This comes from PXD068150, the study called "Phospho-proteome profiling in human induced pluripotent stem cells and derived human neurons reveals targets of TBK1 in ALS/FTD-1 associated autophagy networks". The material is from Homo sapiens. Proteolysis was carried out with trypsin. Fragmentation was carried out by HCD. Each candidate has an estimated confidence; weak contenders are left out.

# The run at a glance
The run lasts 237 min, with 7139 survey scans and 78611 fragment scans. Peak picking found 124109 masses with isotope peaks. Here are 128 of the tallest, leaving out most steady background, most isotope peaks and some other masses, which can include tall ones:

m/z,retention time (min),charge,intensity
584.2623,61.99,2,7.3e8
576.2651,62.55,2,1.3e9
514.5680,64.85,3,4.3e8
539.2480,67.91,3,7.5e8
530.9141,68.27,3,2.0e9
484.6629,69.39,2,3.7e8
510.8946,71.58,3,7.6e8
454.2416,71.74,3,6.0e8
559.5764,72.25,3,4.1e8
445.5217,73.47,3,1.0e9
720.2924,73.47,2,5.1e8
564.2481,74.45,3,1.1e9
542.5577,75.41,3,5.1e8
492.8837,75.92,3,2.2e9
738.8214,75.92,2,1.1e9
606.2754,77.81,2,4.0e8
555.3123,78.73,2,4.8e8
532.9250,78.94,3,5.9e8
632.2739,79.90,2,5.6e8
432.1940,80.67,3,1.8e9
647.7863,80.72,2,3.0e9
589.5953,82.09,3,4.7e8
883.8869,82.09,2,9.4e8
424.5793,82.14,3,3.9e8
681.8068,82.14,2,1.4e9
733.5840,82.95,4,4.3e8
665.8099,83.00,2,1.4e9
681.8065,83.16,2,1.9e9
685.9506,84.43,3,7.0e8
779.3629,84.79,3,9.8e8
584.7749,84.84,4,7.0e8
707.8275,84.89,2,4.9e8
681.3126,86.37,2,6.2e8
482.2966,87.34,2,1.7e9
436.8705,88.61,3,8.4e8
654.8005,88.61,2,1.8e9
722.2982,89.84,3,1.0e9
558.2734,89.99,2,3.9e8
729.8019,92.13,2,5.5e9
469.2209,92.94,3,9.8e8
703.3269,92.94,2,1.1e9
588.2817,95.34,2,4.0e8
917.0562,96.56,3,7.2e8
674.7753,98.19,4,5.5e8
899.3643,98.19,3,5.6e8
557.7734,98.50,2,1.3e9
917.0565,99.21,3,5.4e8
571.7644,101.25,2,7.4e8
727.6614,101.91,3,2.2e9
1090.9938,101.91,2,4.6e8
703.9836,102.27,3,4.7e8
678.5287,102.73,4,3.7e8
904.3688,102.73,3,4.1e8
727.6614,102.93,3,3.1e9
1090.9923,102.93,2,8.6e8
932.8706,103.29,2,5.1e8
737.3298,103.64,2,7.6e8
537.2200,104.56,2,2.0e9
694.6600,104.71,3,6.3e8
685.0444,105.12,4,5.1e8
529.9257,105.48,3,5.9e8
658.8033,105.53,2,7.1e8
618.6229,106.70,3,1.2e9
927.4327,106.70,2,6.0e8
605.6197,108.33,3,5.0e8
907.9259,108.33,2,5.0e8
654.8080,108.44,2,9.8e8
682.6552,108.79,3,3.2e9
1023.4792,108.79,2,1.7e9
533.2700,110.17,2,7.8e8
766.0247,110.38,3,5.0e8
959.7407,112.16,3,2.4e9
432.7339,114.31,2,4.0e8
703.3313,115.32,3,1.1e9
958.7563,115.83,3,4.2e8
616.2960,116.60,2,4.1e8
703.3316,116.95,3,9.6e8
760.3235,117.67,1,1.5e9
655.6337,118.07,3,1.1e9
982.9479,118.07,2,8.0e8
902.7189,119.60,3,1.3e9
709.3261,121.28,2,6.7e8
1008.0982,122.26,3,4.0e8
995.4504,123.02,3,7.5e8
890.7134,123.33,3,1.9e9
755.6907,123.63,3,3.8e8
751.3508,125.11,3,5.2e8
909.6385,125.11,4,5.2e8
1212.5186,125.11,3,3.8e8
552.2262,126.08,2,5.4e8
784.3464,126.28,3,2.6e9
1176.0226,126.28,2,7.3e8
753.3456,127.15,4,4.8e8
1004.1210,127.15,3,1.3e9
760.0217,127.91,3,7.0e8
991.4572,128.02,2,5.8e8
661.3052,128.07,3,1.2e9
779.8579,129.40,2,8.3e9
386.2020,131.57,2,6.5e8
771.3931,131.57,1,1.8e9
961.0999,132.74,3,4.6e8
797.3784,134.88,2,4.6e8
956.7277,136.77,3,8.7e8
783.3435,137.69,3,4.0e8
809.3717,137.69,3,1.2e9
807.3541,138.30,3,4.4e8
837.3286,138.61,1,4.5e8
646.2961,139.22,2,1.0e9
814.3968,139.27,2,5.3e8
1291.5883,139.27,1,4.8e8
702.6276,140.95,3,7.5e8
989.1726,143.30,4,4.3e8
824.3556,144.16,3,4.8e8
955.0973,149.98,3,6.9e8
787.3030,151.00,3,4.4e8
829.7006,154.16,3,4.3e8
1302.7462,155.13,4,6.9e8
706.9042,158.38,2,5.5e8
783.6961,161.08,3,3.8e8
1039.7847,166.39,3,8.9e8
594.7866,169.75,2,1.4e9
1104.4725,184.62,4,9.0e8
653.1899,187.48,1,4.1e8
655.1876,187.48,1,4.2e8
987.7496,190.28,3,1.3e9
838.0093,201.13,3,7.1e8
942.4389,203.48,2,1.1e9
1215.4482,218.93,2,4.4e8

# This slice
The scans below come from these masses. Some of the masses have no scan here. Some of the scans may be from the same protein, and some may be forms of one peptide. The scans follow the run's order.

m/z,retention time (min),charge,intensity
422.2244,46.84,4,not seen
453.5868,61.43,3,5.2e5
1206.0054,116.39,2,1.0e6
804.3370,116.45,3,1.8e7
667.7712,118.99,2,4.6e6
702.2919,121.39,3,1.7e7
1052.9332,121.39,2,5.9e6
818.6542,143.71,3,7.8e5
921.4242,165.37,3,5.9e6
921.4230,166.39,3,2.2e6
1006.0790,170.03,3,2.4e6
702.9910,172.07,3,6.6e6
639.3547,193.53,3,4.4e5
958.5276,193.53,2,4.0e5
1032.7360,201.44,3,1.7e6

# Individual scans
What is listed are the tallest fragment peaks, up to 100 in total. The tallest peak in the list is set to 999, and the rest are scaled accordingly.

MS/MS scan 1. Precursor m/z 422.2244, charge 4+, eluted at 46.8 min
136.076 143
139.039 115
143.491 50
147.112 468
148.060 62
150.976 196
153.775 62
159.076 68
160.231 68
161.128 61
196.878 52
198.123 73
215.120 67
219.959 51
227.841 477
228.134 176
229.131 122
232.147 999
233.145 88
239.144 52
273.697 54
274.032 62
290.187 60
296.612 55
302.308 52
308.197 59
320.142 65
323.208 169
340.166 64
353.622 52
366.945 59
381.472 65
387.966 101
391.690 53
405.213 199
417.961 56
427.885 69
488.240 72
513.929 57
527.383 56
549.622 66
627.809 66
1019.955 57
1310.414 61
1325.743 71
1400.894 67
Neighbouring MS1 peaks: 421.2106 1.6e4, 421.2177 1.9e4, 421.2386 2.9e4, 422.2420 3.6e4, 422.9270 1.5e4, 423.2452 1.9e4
Fragment annotation: none
Likeliest peptide: unidentified

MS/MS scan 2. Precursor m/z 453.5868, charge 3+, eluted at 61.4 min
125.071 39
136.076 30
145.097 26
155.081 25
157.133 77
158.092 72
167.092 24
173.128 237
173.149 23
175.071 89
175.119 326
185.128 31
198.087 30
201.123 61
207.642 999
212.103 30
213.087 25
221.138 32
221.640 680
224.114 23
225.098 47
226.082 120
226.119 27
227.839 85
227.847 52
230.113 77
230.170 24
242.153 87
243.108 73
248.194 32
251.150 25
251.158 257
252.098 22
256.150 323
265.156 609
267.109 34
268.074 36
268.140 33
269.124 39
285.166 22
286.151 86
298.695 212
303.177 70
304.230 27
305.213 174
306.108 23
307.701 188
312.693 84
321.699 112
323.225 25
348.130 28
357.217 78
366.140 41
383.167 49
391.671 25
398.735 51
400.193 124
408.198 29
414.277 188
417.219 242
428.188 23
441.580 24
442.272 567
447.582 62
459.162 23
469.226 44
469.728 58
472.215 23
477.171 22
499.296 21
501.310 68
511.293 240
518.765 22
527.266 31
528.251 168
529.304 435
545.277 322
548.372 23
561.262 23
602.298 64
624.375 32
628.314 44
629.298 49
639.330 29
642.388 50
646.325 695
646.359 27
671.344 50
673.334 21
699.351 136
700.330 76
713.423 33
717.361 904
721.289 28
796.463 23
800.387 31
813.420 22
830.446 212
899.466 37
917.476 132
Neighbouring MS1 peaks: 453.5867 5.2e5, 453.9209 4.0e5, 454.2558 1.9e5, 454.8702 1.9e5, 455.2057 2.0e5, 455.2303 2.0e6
Fragment annotation: 175.119 [y1] | 303.177 [y2] | 417.219 [y3] | 545.277 [y4] | 646.325 [y5] | 717.361 [y6] | 830.446 [y7] | 917.476 [y8] | 442.272 [b1] | 221.640 [b1++] | 529.304 [b2] | 265.156 [b2++] | 642.388 [b3] | 321.699 [b3++] | 713.423 [b4] | 357.217 [b4++] | 158.092 [y1-NH3] | 285.166 [y2-H2O] | 286.151 [y2-NH3] | 400.193 [y3-NH3] | 527.266 [y4-H2O] | 528.251 [y4-NH3] | 628.314 [y5-H2O] | 629.298 [y5-NH3] | 699.351 [y6-H2O] | 700.330 [y6-NH3] | 813.420 [y7-NH3] | 899.466 [y8-H2O] | 511.293 [b2-H2O] | 256.150 [b2-H2O++] | 624.375 [b3-H2O] | 312.693 [b3-H2O++] | 796.463 [b5-H2O] | 398.735 [b5-H2O++] | 414.277 [a1] | 501.310 [a2] | 447.582 [parent-H2O+++] | 157.133 [int LA-CO] | 173.128 [int SL-CO] | 185.128 [int LA] | 201.123 [int SL] | 212.103 [int TQ-H2O] | 230.113 [int TQ] | 243.108 [int QN] | 472.215 [int TQNQ] | 305.213 [whole tag]
Likeliest peptide: [TMTpro]-HSLATQNQR, firm
From: Integrator complex subunit 14 (INTS14, Q96SY0)

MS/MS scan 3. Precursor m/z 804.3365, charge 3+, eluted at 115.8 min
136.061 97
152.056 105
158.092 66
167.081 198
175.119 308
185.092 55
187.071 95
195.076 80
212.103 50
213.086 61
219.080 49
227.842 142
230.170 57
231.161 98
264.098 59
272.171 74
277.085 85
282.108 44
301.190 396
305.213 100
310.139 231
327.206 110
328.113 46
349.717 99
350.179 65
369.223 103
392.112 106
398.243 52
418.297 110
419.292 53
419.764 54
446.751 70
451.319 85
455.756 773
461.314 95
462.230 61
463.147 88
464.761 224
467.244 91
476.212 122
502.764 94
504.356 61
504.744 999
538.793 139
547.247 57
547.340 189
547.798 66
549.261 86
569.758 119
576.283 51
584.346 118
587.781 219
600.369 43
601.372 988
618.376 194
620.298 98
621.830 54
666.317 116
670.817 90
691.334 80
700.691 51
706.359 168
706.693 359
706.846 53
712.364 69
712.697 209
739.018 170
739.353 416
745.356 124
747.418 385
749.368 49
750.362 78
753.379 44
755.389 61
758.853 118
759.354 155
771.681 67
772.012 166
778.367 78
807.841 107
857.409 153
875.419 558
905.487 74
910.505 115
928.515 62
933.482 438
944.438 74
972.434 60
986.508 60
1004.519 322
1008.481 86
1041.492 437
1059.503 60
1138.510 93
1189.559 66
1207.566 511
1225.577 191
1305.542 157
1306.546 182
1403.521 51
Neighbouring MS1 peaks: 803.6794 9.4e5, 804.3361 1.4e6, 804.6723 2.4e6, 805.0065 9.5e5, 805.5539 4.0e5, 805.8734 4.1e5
Fragment annotation: 175.119 [y1] | 462.230 [y4] | 549.261 [y5] | 620.298 [y6] | 691.334 [y7] | 778.367 [y8] | 875.419 [y9] | 1403.521 [y13] | 461.314 [b1] | 231.161 [b1++] | 350.179 [b3++] | 1008.481 [b6] | 504.744 [b6++] | 158.092 [y1-NH3] | 857.409 [y9-H2O] | 944.438 [y10-H3PO4] | 1041.492 [y11-H3PO4] | 1305.542 [y13-H3PO4] | 807.841 [y16-H3PO4++] | 601.372 [b3-H3PO4] | 301.190 [b3-H3PO4++] | 349.717 [b4-H3PO4++] | 398.243 [b5-H3PO4++] | 910.505 [b6-H3PO4] | 455.756 [b6-H3PO4++] | 587.781 [b8-H3PO4++] | 504.356 [a2] | 771.681 [parent-H3PO4+++] | 167.081 [int PS-H2O] | 185.092 [int PS] | 213.086 [int PD] | 310.139 [int PPD] | 305.213 [whole tag] | 772.012 [parent-H3PO4+++ isotope] | 1306.546 [y13-H3PO4 isotope]
Likeliest peptide: [TMTpro]-RAS[Phospho]PPDPS[Phospho]PS[Phospho]PSAASASER, firm
From: Little elongation complex subunit 1 (ICE1, Q9Y2F5)

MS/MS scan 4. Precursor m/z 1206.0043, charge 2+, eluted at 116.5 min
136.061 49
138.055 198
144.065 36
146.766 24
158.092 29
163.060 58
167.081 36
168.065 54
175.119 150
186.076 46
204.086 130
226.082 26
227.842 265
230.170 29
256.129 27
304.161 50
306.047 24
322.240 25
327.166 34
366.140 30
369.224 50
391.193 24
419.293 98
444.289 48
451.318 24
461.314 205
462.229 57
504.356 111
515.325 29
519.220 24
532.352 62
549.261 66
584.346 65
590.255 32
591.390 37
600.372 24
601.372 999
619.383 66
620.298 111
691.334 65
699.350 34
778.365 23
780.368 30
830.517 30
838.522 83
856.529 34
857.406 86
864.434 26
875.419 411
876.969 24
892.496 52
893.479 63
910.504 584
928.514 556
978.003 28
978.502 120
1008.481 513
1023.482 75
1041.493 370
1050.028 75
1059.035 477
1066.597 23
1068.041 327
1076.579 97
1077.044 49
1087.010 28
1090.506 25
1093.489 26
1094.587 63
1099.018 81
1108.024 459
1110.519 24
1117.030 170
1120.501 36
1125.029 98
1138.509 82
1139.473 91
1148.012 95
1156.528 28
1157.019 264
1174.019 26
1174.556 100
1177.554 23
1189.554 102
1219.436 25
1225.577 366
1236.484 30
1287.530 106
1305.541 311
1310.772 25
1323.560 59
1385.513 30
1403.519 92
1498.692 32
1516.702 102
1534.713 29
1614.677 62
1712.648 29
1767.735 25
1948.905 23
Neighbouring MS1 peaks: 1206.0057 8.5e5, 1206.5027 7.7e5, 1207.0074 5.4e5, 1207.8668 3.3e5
Same neutral mass as scan 3, in a different charge state. The peaks in common include scan 3's y1, y4, y5, y6, y7, y8, y9 and y13.
Fragment annotation: 175.119 [y1] | 304.161 [y2] | 391.193 [y3] | 462.229 [y4] | 549.261 [y5] | 620.298 [y6] | 691.334 [y7] | 778.365 [y8] | 875.419 [y9] | 1139.473 [y11] | 1403.519 [y13] | 1712.648 [y16] | 461.314 [b1] | 532.352 [b2] | 699.350 [b3] | 1008.481 [b6] | 158.092 [y1-NH3] | 857.406 [y9-H2O] | 1041.493 [y11-H3PO4] | 1305.541 [y13-H3PO4] | 1385.513 [y13-H2O] | 1614.677 [y16-H3PO4] | 515.325 [b2-NH3] | 601.372 [b3-H3PO4] | 910.504 [b6-H3PO4] | 1174.556 [b8-H3PO4] | 504.356 [a2] | 1157.019 [parent-H3PO4++] | 256.129 [int PSA] | 327.166 [int PSAA]
Likeliest peptide: [TMTpro]-RAS[Phospho]PPDPS[Phospho]PS[Phospho]PSAASASER, firm
From: Little elongation complex subunit 1 (ICE1, Q9Y2F5)

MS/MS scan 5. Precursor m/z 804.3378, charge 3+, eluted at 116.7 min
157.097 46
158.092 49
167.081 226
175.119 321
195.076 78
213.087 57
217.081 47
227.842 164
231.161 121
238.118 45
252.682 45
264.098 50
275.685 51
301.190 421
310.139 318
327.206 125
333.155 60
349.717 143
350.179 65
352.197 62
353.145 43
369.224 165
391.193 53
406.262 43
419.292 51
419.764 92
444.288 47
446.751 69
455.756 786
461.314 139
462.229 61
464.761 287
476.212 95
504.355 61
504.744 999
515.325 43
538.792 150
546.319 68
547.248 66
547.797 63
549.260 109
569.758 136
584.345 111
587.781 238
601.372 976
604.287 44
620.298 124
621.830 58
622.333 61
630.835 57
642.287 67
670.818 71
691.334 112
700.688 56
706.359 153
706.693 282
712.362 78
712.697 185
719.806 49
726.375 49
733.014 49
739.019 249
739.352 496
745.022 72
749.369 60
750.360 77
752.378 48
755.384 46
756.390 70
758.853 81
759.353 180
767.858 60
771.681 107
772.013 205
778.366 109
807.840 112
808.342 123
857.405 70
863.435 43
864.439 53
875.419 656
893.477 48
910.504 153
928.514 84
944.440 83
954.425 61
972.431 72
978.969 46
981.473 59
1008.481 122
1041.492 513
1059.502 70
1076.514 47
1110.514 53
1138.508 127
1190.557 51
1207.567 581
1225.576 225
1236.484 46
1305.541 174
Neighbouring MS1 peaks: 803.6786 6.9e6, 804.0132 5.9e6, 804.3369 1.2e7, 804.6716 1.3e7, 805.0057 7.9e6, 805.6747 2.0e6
The same neutral mass as scan 4, at another charge and at about the same time. Recurring here: scan 4's y1, y3, y4, y5, y6, y7, y8 and y9.
Fragment annotation: 175.119 [y1] | 391.193 [y3] | 462.229 [y4] | 549.260 [y5] | 620.298 [y6] | 691.334 [y7] | 778.366 [y8] | 875.419 [y9] | 461.314 [b1] | 231.161 [b1++] | 350.179 [b3++] | 1008.481 [b6] | 504.744 [b6++] | 158.092 [y1-NH3] | 857.405 [y9-H2O] | 944.440 [y10-H3PO4] | 1041.492 [y11-H3PO4] | 1305.541 [y13-H3PO4] | 807.840 [y16-H3PO4++] | 515.325 [b2-NH3] | 601.372 [b3-H3PO4] | 301.190 [b3-H3PO4++] | 349.717 [b4-H3PO4++] | 910.504 [b6-H3PO4] | 455.756 [b6-H3PO4++] | 587.781 [b8-H3PO4++] | 719.806 [b10-H3PO4++] | 504.355 [a2] | 771.681 [parent-H3PO4+++] | 213.087 [int PD] | 217.081 [int SE] | 310.139 [int PPD] | 772.013 [parent-H3PO4+++ isotope] | 808.342 [y16-H3PO4++ isotope]
Likeliest peptide: [TMTpro]-RAS[Phospho]PPDPS[Phospho]PS[Phospho]PSAASASER, firm
From: Little elongation complex subunit 1 (ICE1, Q9Y2F5)

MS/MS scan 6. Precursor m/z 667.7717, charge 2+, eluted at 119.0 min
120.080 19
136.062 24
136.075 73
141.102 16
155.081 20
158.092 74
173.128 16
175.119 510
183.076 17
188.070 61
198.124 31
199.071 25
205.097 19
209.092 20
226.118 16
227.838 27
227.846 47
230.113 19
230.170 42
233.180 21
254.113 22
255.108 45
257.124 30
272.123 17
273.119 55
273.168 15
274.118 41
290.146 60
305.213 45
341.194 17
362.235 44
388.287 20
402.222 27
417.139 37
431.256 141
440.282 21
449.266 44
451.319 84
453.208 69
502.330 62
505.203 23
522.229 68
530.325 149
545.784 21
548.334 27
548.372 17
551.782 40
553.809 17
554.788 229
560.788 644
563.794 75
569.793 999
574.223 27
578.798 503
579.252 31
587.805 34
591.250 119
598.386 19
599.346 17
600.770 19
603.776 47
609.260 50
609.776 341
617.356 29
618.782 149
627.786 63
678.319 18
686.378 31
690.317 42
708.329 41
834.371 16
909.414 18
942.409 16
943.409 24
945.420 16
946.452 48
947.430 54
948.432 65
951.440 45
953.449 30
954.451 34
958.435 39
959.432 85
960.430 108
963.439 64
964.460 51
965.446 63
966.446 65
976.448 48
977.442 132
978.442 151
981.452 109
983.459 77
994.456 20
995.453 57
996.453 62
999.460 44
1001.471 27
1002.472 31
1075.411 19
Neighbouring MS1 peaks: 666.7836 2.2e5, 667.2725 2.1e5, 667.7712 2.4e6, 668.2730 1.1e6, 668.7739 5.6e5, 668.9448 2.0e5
Fragment annotation: 175.119 [y1] | 290.146 [y2] | 453.208 [y3] | 362.235 [b1] | 158.092 [y1-NH3] | 273.119 [y2-NH3] | 522.229 [y4-H3PO4] | 609.260 [y5-H3PO4] | 708.329 [y6-H3PO4] | 431.256 [b2-H3PO4] | 530.325 [b3-H3PO4] | 617.356 [b4-H3PO4] | 947.430 [b6-H3PO4] | 618.782 [parent-H3PO4++] | 136.075 [Imm-Y] | 305.213 [whole tag]
Likeliest peptide: [TMTpro]-GS[Phospho]VSS[Phospho]YDR, firm
From: Protein kinase C and casein kinase substrate in neurons protein 1 (PACSIN1, Q9BY11)

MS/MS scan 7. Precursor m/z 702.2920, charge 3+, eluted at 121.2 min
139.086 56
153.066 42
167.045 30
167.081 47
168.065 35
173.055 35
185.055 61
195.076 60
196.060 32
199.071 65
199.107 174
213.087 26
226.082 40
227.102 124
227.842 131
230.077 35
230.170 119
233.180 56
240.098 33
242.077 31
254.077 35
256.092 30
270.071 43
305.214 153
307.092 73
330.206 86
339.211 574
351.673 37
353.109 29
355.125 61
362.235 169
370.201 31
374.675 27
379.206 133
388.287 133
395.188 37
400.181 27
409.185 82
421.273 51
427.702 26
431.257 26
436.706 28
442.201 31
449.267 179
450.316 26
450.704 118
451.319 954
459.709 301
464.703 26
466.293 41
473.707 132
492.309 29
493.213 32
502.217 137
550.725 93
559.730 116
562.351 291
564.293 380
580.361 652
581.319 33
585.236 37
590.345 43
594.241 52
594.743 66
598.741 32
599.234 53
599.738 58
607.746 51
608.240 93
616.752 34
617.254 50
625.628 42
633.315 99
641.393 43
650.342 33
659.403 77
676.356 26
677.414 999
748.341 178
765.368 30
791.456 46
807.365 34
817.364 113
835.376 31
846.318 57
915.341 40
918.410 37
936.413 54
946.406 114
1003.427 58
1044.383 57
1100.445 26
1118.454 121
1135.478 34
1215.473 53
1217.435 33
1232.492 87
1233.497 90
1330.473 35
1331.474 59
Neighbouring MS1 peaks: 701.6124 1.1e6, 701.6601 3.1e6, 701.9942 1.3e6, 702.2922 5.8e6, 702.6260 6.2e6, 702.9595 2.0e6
Fragment annotation: 451.319 [y1] | 580.361 [y2] | 677.414 [y3] | 339.211 [y3++] | 791.456 [y4] | 362.235 [b1] | 449.267 [b2] | 564.293 [b3] | 846.318 [b5] | 562.351 [y2-H2O] | 659.403 [y3-H2O] | 330.206 [y3-H2O++] | 431.257 [b2-H2O] | 633.315 [b4-H3PO4] | 748.341 [b5-H3PO4] | 915.341 [b6-H3PO4] | 1044.383 [b7-H3PO4] | 1330.473 [b10-H3PO4] | 421.273 [a2] | 173.055 [int GD] | 199.107 [int PE-CO] | 227.102 [int PE] | 230.077 [int DN] | 305.214 [whole tag]
Likeliest peptide: [TMTpro]-GSDS[Phospho]DS[Phospho]EGDNPEK[TMTpro], firm
From: Vacuolar protein sorting-associated protein 4A (VPS4A, Q9UN37)

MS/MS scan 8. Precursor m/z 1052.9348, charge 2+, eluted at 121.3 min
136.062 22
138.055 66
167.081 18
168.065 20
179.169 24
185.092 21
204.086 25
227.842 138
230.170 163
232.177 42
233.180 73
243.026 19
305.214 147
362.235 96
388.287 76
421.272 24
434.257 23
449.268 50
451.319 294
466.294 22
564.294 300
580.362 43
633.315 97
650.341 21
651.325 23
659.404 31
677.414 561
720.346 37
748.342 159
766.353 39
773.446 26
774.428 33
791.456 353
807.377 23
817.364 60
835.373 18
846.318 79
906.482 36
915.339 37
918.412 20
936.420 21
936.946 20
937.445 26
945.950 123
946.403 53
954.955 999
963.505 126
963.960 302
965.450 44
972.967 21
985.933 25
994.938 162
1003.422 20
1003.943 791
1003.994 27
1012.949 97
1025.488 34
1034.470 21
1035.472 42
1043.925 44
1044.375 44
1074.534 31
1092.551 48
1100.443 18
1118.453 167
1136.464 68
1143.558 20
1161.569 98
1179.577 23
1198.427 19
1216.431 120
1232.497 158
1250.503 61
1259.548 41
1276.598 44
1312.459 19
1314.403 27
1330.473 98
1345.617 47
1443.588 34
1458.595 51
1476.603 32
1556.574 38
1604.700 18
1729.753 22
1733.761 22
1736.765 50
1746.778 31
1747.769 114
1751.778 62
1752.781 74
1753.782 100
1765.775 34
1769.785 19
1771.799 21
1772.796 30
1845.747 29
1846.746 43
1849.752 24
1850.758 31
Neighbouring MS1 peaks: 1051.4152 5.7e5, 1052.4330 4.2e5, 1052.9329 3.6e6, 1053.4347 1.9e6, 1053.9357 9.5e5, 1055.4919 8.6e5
The same neutral mass as scan 7, in a different charge state and at about the same time. Shared peaks include scan 7's b1, b2, b3, b5, y1, y2, y3 and y4.
Fragment annotation: 451.319 [y1] | 580.362 [y2] | 677.414 [y3] | 791.456 [y4] | 906.482 [y5] | 963.505 [y6] | 1092.551 [y7] | 1259.548 [y8] | 362.235 [b1] | 449.268 [b2] | 564.294 [b3] | 846.318 [b5] | 1314.403 [b9] | 659.404 [y3-H2O] | 773.446 [y4-H2O] | 774.428 [y4-NH3] | 1074.534 [y7-H2O] | 1161.569 [y8-H3PO4] | 1276.598 [y9-H3PO4] | 1443.588 [y10-H3PO4] | 633.315 [b4-H3PO4] | 748.342 [b5-H3PO4] | 915.339 [b6-H3PO4] | 1044.375 [b7-H3PO4] | 1216.431 [b9-H3PO4] | 1330.473 [b10-H3PO4] | 1556.574 [b12-H3PO4] | 421.272 [a2] | 1003.943 [parent-H3PO4++] | 1043.925 [parent-H2O++] | 305.214 [whole tag]
Likeliest peptide: [TMTpro]-GSDS[Phospho]DS[Phospho]EGDNPEK[TMTpro], firm
From: Vacuolar protein sorting-associated protein 4A (VPS4A, Q9UN37)

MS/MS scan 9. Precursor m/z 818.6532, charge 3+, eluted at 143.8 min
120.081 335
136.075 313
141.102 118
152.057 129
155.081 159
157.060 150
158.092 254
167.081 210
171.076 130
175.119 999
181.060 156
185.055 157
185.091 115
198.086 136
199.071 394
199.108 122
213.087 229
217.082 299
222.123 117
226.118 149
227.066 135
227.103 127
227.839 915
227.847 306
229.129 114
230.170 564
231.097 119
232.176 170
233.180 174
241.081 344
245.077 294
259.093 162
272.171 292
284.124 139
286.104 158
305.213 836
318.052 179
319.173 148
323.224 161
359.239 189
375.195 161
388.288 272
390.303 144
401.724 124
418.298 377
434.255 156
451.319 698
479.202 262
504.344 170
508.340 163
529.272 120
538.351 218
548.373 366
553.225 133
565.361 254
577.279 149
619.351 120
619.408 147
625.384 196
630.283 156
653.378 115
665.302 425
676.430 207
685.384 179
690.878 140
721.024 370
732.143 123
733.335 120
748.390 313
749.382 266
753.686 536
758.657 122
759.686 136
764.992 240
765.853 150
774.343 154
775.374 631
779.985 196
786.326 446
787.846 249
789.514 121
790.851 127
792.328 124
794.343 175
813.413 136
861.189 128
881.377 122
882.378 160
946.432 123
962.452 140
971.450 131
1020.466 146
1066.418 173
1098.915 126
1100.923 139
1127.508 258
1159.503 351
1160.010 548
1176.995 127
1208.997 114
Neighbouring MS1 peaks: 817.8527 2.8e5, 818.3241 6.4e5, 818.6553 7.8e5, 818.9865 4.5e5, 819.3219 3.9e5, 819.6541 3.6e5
Fragment annotation: 175.119 [y1] | 319.173 [y3] | 479.202 [y4] | 665.302 [y6] | 794.343 [y7] | 881.377 [y8] | 418.298 [b1] | 946.432 [b5] | 158.092 [y1-NH3] | 231.097 [y4-H2O++] | 749.382 [b4-H3PO4] | 390.303 [a1] | 305.213 [whole tag]
Likeliest peptide: [TMTpro]-LM[Oxidation]S[Phospho]DVEEN[Deamidated]S[Phospho]SSESVC[Carbamidomethyl]SGR, fair
From: Bromodomain and WD repeat-containing protein 1 (BRWD1, Q9NSI6), if the peptide is right

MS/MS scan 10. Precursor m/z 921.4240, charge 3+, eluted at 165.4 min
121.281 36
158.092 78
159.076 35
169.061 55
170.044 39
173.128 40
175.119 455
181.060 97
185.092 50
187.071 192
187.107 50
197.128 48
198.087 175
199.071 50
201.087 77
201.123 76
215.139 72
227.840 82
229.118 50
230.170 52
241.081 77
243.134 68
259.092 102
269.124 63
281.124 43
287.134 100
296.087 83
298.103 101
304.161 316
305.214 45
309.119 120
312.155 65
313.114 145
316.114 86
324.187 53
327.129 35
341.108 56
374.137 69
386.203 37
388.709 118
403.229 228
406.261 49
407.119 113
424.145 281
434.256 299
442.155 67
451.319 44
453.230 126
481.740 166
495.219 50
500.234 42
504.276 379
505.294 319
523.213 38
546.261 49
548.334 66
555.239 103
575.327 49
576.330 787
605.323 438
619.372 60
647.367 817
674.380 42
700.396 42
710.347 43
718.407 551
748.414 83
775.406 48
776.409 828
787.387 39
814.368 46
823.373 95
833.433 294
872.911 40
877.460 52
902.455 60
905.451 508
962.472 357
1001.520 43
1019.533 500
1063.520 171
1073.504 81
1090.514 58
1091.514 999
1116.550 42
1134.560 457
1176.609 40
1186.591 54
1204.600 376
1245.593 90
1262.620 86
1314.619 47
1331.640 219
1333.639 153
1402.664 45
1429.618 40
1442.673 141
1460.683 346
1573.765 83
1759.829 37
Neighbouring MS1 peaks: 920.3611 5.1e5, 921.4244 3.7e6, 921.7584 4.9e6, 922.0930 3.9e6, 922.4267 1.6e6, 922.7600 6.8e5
Fragment annotation: 175.119 [y1] | 304.161 [y2] | 403.229 [y3] | 504.276 [y4] | 605.323 [y5] | 718.407 [y6] | 833.433 [y7] | 1019.533 [y9] | 1134.560 [y10] | 1262.620 [y11] | 1429.618 [y12] | 434.256 [b1] | 505.294 [b2] | 576.330 [b3] | 647.367 [b4] | 776.409 [b5] | 905.451 [b6] | 962.472 [b7] | 1091.514 [b8] | 1204.600 [b9] | 1333.639 [b10] | 158.092 [y1-NH3] | 287.134 [y2-NH3] | 386.203 [y3-NH3] | 700.396 [y6-H2O] | 902.455 [y8-H2O] | 1001.520 [y9-H2O] | 1116.550 [y10-H2O] | 1245.593 [y11-NH3] | 1331.640 [y12-H3PO4] | 1460.683 [y13-H3PO4] | 1573.765 [y14-H3PO4] | 787.387 [y14-H3PO4++] | 1759.829 [y16-H3PO4] | 1073.504 [b8-H2O] | 1186.591 [b9-H2O] | 1402.664 [b11-H3PO4] | 406.261 [a1] | 548.334 [a3] | 619.372 [a4] | 748.414 [a5] | 877.460 [a6] | 1063.520 [a8] | 1176.609 [a9] | 159.076 [int EG-CO] | 169.061 [int EG-H2O] | 173.128 [int TV-CO] | 187.071 [int EG] | 187.107 [int VS] | 197.128 [int LT-H2O] | 201.087 [int AE] | 201.123 [int TV] | 215.139 [int LT] | 229.118 [int DL] | 241.081 [int EE-H2O] | 243.134 [int EL] | 259.092 [int EE] | 298.103 [int EEG-H2O] | 316.114 [int EEG] | 305.214 [whole tag]
Likeliest peptide: [TMTpro]-EAAAEEGELES[Phospho]QDVSDLTTVER, firm
From: Transcription initiation factor TFIID subunit 11 (TAF11, Q15544)

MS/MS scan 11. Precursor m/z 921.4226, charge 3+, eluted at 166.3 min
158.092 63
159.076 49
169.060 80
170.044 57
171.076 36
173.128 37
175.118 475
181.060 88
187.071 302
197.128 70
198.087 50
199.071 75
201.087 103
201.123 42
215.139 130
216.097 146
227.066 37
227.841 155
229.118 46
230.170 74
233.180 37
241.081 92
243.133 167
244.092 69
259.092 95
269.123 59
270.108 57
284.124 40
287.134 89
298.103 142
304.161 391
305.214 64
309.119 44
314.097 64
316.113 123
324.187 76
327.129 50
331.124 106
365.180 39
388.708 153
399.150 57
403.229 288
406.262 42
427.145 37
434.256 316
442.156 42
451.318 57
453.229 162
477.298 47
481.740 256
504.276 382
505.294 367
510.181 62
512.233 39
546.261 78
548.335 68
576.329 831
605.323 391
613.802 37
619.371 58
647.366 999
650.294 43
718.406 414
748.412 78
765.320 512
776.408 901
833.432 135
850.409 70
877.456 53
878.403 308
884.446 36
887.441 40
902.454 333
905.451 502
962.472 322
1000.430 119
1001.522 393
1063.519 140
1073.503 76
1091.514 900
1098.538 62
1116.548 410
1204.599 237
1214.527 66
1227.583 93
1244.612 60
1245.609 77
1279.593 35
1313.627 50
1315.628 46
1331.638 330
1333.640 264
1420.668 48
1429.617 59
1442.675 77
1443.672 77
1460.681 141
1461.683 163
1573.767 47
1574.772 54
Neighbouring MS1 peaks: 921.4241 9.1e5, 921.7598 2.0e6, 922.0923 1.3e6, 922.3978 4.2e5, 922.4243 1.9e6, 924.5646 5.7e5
Same precursor as scan 10. A modification may sit on another residue here, which would move the fragments between the two sites. Shared peaks include scan 10's y1, y2, y3, y4, y5, y6, y7 and y12.
Fragment annotation: 175.118 [y1] | 304.161 [y2] | 403.229 [y3] | 504.276 [y4] | 605.323 [y5] | 718.406 [y6] | 833.432 [y7] | 1000.430 [y8] | 1214.527 [y10] | 1429.617 [y12] | 434.256 [b1] | 505.294 [b2] | 576.329 [b3] | 647.366 [b4] | 776.408 [b5] | 905.451 [b6] | 962.472 [b7] | 1091.514 [b8] | 1204.599 [b9] | 1333.640 [b10] | 1420.668 [b11] | 158.092 [y1-NH3] | 287.134 [y2-NH3] | 902.454 [y8-H3PO4] | 1001.522 [y9-H3PO4] | 1116.548 [y10-H3PO4] | 1244.612 [y11-H3PO4] | 1331.638 [y12-H3PO4] | 1460.681 [y13-H3PO4] | 1573.767 [y14-H3PO4] | 887.441 [b6-H2O] | 1073.503 [b8-H2O] | 1315.628 [b10-H2O] | 406.262 [a1] | 477.298 [a2] | 548.335 [a3] | 619.371 [a4] | 748.412 [a5] | 877.456 [a6] | 1063.519 [a8] | 159.076 [int EG-CO] | 169.060 [int EG-H2O] | 173.128 [int TV-CO] | 187.071 [int EG] | 197.128 [int LT-H2O] | 198.087 [int SQ-H2O] | 201.087 [int AE] | 201.123 [int TV] | 215.139 [int LT] | 216.097 [int SQ] | 229.118 [int DL] | 241.081 [int EE-H2O] | 243.133 [int EL] | 244.092 [int QD] | 259.092 [int EE] | 298.103 [int EEG-H2O] | 316.113 [int EEG] | 331.124 [int SQD] | 305.214 [whole tag] | 1245.609 [y11-H3PO4 isotope] | 1461.683 [y13-H3PO4 isotope] | 1574.772 [y14-H3PO4 isotope]
Likeliest peptide: [TMTpro]-EAAAEEGELESQDVS[Phospho]DLTTVER, firm
From: Transcription initiation factor TFIID subunit 11 (TAF11, Q15544)

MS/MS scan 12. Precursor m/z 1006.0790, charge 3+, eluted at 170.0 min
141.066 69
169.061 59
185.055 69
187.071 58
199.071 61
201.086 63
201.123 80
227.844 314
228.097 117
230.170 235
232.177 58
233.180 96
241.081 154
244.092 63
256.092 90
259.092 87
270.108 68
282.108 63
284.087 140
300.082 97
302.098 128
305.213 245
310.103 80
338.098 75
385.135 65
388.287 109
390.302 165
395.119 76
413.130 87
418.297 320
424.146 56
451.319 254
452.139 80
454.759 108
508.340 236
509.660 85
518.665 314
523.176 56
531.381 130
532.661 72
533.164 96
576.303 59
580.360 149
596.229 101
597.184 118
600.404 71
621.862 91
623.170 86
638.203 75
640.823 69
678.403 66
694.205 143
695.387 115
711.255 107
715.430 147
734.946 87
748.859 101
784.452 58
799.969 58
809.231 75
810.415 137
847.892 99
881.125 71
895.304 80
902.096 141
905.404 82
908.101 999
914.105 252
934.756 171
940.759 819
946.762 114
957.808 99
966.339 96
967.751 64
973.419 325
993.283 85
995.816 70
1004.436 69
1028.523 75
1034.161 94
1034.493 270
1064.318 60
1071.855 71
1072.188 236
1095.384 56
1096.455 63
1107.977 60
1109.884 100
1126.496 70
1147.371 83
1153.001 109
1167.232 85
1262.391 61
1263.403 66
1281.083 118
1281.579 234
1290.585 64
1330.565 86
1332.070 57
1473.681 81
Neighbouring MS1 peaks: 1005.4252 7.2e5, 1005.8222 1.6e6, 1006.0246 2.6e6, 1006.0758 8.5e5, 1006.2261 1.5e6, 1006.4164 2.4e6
Fragment annotation: 451.319 [y1] | 508.340 [y2] | 454.759 [y5++] | 576.303 [y7++] | 640.823 [y8++] | 748.859 [y10++] | 418.297 [b1] | 531.381 [b2] | 847.892 [y12-H3PO4++] | 905.404 [y13-H3PO4++] | 600.404 [b3-H3PO4] | 715.430 [b4-H3PO4] | 1126.496 [b7-H3PO4] | 390.302 [a1] | 973.419 [parent-H3PO4+++] | 305.213 [whole tag]
Likeliest peptide: [TMTpro]-ILS[Phospho]DS[Phospho]EDS[Phospho]ESEEQDREDGK[TMTpro], good; or [TMTpro]-ILS[Phospho]DS[Phospho]EDSES[Phospho]EEQDREDGK[TMTpro], speculative
Too few site-determining ions to place the modification firmly.
From: Bromodomain and WD repeat-containing protein 1 (BRWD1, Q9NSI6)

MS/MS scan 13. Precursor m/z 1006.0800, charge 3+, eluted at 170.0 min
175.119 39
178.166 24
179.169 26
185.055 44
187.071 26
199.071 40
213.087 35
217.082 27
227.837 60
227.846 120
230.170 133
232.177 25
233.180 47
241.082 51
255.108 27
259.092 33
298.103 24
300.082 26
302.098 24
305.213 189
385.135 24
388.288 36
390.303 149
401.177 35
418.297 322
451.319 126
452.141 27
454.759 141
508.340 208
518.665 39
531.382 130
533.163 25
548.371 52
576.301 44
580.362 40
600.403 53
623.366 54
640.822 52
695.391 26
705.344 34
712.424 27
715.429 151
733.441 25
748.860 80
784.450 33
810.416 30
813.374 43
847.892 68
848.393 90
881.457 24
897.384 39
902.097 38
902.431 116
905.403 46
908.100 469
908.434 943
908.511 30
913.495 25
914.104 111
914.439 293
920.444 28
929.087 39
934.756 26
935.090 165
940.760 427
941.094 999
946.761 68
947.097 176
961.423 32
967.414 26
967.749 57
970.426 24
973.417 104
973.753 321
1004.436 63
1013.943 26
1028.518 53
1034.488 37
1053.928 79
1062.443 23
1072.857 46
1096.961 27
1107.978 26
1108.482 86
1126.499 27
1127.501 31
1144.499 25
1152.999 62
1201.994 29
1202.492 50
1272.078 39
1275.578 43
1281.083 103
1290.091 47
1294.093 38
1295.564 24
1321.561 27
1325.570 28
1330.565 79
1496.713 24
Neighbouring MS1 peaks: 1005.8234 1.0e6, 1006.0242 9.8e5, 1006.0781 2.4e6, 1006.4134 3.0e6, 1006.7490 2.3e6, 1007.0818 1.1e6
The same precursor as scan 12 and at about the same time. Recurring here: scan 12's b1, b2, y1, y2, y5++, y7++, y8++ and y10++.
Fragment annotation: 451.319 [y1] | 508.340 [y2] | 623.366 [y3] | 908.511 [y5] | 454.759 [y5++] | 576.301 [y7++] | 640.822 [y8++] | 705.344 [y9++] | 1496.713 [y10] | 748.860 [y10++] | 813.374 [y11++] | 418.297 [b1] | 531.382 [b2] | 847.892 [y12-H3PO4++] | 905.403 [y13-H3PO4++] | 600.403 [b3-H3PO4] | 715.429 [b4-H3PO4] | 1126.499 [b7-H3PO4] | 390.303 [a1] | 973.417 [parent-H3PO4+++] | 302.098 [int EDG] | 401.177 [int DRE] | 305.213 [whole tag] | 848.393 [y12-H3PO4++ isotope] | 973.753 [parent-H3PO4+++ isotope] | 1127.501 [b7-H3PO4 isotope]
Likeliest peptide: [TMTpro]-ILS[Phospho]DS[Phospho]EDS[Phospho]ESEEQDREDGK[TMTpro], good
From: Bromodomain and WD repeat-containing protein 1 (BRWD1, Q9NSI6)

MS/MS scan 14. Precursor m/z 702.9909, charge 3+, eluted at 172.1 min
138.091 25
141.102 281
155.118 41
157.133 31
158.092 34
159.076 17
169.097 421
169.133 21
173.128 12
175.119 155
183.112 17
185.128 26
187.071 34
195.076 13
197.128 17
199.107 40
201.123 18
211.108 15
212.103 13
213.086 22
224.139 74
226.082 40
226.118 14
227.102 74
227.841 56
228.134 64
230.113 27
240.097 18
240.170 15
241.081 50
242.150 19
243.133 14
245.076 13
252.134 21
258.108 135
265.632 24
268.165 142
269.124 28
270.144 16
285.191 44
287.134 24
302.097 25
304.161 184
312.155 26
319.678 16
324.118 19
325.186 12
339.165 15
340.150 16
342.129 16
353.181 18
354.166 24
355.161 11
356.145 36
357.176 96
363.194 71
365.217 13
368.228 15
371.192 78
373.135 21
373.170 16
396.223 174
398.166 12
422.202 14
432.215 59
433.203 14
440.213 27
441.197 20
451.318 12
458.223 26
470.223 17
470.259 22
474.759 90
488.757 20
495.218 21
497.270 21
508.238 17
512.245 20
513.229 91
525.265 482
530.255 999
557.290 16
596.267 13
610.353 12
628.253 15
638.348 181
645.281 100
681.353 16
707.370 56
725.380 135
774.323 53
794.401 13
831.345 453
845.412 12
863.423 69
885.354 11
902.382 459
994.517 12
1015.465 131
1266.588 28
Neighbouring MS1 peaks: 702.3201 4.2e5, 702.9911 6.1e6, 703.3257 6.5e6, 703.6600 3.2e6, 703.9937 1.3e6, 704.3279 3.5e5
Fragment annotation: none
Likeliest peptide: unidentified

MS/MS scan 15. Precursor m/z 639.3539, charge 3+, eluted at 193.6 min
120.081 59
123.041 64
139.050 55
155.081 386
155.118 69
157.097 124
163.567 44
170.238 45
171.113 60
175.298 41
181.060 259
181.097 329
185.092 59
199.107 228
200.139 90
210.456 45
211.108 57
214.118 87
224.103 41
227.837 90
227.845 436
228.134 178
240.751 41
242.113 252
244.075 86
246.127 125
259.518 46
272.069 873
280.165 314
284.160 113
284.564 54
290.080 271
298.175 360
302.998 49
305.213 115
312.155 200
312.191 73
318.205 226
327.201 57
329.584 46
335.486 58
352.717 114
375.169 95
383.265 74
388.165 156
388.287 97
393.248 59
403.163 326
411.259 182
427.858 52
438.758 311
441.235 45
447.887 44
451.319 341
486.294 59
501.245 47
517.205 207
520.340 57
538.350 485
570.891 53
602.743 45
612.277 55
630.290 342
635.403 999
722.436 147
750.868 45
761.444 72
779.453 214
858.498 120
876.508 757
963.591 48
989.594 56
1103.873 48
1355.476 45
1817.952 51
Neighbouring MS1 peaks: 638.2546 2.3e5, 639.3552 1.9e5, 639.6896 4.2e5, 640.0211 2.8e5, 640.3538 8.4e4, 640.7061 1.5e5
Fragment annotation: 451.319 [y1] | 538.350 [y2] | 635.403 [y3] | 318.205 [y3++] | 722.436 [y4] | 779.453 [y5] | 876.508 [y6] | 438.758 [y6++] | 989.594 [y7] | 290.080 [b2] | 403.163 [b3] | 517.205 [b4] | 630.290 [b5] | 520.340 [y2-H2O] | 352.717 [y4-H2O++] | 761.444 [y5-H2O] | 858.498 [y6-H2O] | 486.294 [y7-H2O++] | 272.069 [b2-H2O] | 612.277 [b5-H2O] | 375.169 [a3] | 155.081 [int PG] | 157.097 [int SP-CO] | 171.113 [int PT-CO] | 181.097 [int PT-H2O] | 185.092 [int SP] | 199.107 [int PT] | 200.139 [int IN-CO] | 224.103 [int PGS-H2O] | 228.134 [int IN] | 242.113 [int PGS] | 280.165 [int PTV-H2O] | 298.175 [int PTV] | 312.191 [int LPT] | 388.165 [int C[Carbamidomethyl]IN] | 411.259 [int LPTV] | 501.245 [int C[Carbamidomethyl]INL] | 305.213 [whole tag]
Likeliest peptide: [Acetyl]-SC[Carbamidomethyl]INLPTVLPGSPSK[TMTpro], firm
From: Thymidine kinase, cytosolic (TK1, P04183)

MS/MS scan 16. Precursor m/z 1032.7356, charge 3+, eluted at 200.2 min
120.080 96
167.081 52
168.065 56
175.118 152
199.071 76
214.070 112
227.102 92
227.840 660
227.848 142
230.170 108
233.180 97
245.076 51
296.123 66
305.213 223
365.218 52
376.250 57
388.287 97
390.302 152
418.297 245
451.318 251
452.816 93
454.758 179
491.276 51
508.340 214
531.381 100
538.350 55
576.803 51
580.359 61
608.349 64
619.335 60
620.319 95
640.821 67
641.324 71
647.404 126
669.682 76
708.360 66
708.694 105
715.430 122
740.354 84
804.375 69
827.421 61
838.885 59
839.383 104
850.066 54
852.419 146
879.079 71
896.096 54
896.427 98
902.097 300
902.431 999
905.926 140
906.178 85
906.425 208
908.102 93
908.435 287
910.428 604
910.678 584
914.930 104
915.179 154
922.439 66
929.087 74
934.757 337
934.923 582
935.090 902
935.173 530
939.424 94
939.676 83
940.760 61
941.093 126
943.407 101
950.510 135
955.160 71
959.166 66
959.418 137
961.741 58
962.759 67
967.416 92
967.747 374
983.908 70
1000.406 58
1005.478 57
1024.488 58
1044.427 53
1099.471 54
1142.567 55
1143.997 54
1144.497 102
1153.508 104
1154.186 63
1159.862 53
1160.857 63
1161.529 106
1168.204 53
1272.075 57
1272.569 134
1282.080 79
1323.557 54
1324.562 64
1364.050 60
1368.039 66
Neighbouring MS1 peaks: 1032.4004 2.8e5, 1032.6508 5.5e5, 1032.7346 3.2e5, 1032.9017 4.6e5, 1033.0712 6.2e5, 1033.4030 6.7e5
Relative to scan 13, this peptide measures about 79.97 Da heavier. Shared peaks include that scan's b1, b2, y1, y2, y5++ and y8++.
Fragment annotation: 451.318 [y1] | 508.340 [y2] | 454.758 [y5++] | 640.821 [y8++] | 418.297 [b1] | 531.381 [b2] | 804.375 [y11-H3PO4++] | 715.430 [b4-H3PO4] | 390.302 [a1] | 305.213 [whole tag] | 641.324 [y8++ isotope]
Likeliest peptide: [TMTpro]-ILS[Phospho]DS[Phospho]EDS[Phospho]ES[Phospho]EEQDREDGK[TMTpro], good
From: Bromodomain and WD repeat-containing protein 1 (BRWD1, Q9NSI6)

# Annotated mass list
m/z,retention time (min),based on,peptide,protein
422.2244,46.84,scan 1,unlabelled,-
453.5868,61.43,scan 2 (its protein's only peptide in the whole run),[TMTpro]-HSLATQNQR,INTS14 (rests on one peptide)
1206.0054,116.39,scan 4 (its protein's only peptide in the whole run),[TMTpro]-RAS[Phospho]PPDPS[Phospho]PS[Phospho]PSAASASER,ICE1 (rests on one peptide)
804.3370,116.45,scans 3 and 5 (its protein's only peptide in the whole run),[TMTpro]-RAS[Phospho]PPDPS[Phospho]PS[Phospho]PSAASASER,ICE1 (rests on one peptide)
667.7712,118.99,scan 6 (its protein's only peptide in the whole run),[TMTpro]-GS[Phospho]VSS[Phospho]YDR,PACSIN1 (rests on one peptide)
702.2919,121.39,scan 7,[TMTpro]-GSDS[Phospho]DS[Phospho]EGDNPEK[TMTpro],VPS4A
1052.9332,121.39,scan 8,[TMTpro]-GSDS[Phospho]DS[Phospho]EGDNPEK[TMTpro],VPS4A
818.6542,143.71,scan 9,[TMTpro]-LM[Oxidation]S[Phospho]DVEEN[Deamidated]S[Phospho]SSESVC[Carbamidomethyl]SGR (uncertain),"BRWD1, if the peptide is right"
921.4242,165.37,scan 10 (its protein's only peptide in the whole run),[TMTpro]-EAAAEEGELES[Phospho]QDVSDLTTVER,TAF11 (rests on one peptide)
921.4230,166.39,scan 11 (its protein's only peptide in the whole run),[TMTpro]-EAAAEEGELESQDVS[Phospho]DLTTVER,TAF11 (rests on one peptide)
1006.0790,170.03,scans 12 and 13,[TMTpro]-ILS[Phospho]DS[Phospho]EDS[Phospho]ESEEQDREDGK[TMTpro],BRWD1
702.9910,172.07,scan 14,unlabelled,-
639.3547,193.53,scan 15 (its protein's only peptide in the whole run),[Acetyl]-SC[Carbamidomethyl]INLPTVLPGSPSK[TMTpro],TK1 (rests on one peptide)
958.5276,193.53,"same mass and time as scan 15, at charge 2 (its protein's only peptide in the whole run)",[Acetyl]-SC[Carbamidomethyl]INLPTVLPGSPSK[TMTpro],TK1 (rests on one peptide)
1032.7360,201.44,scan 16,[TMTpro]-ILS[Phospho]DS[Phospho]EDS[Phospho]ES[Phospho]EEQDREDGK[TMTpro],BRWD1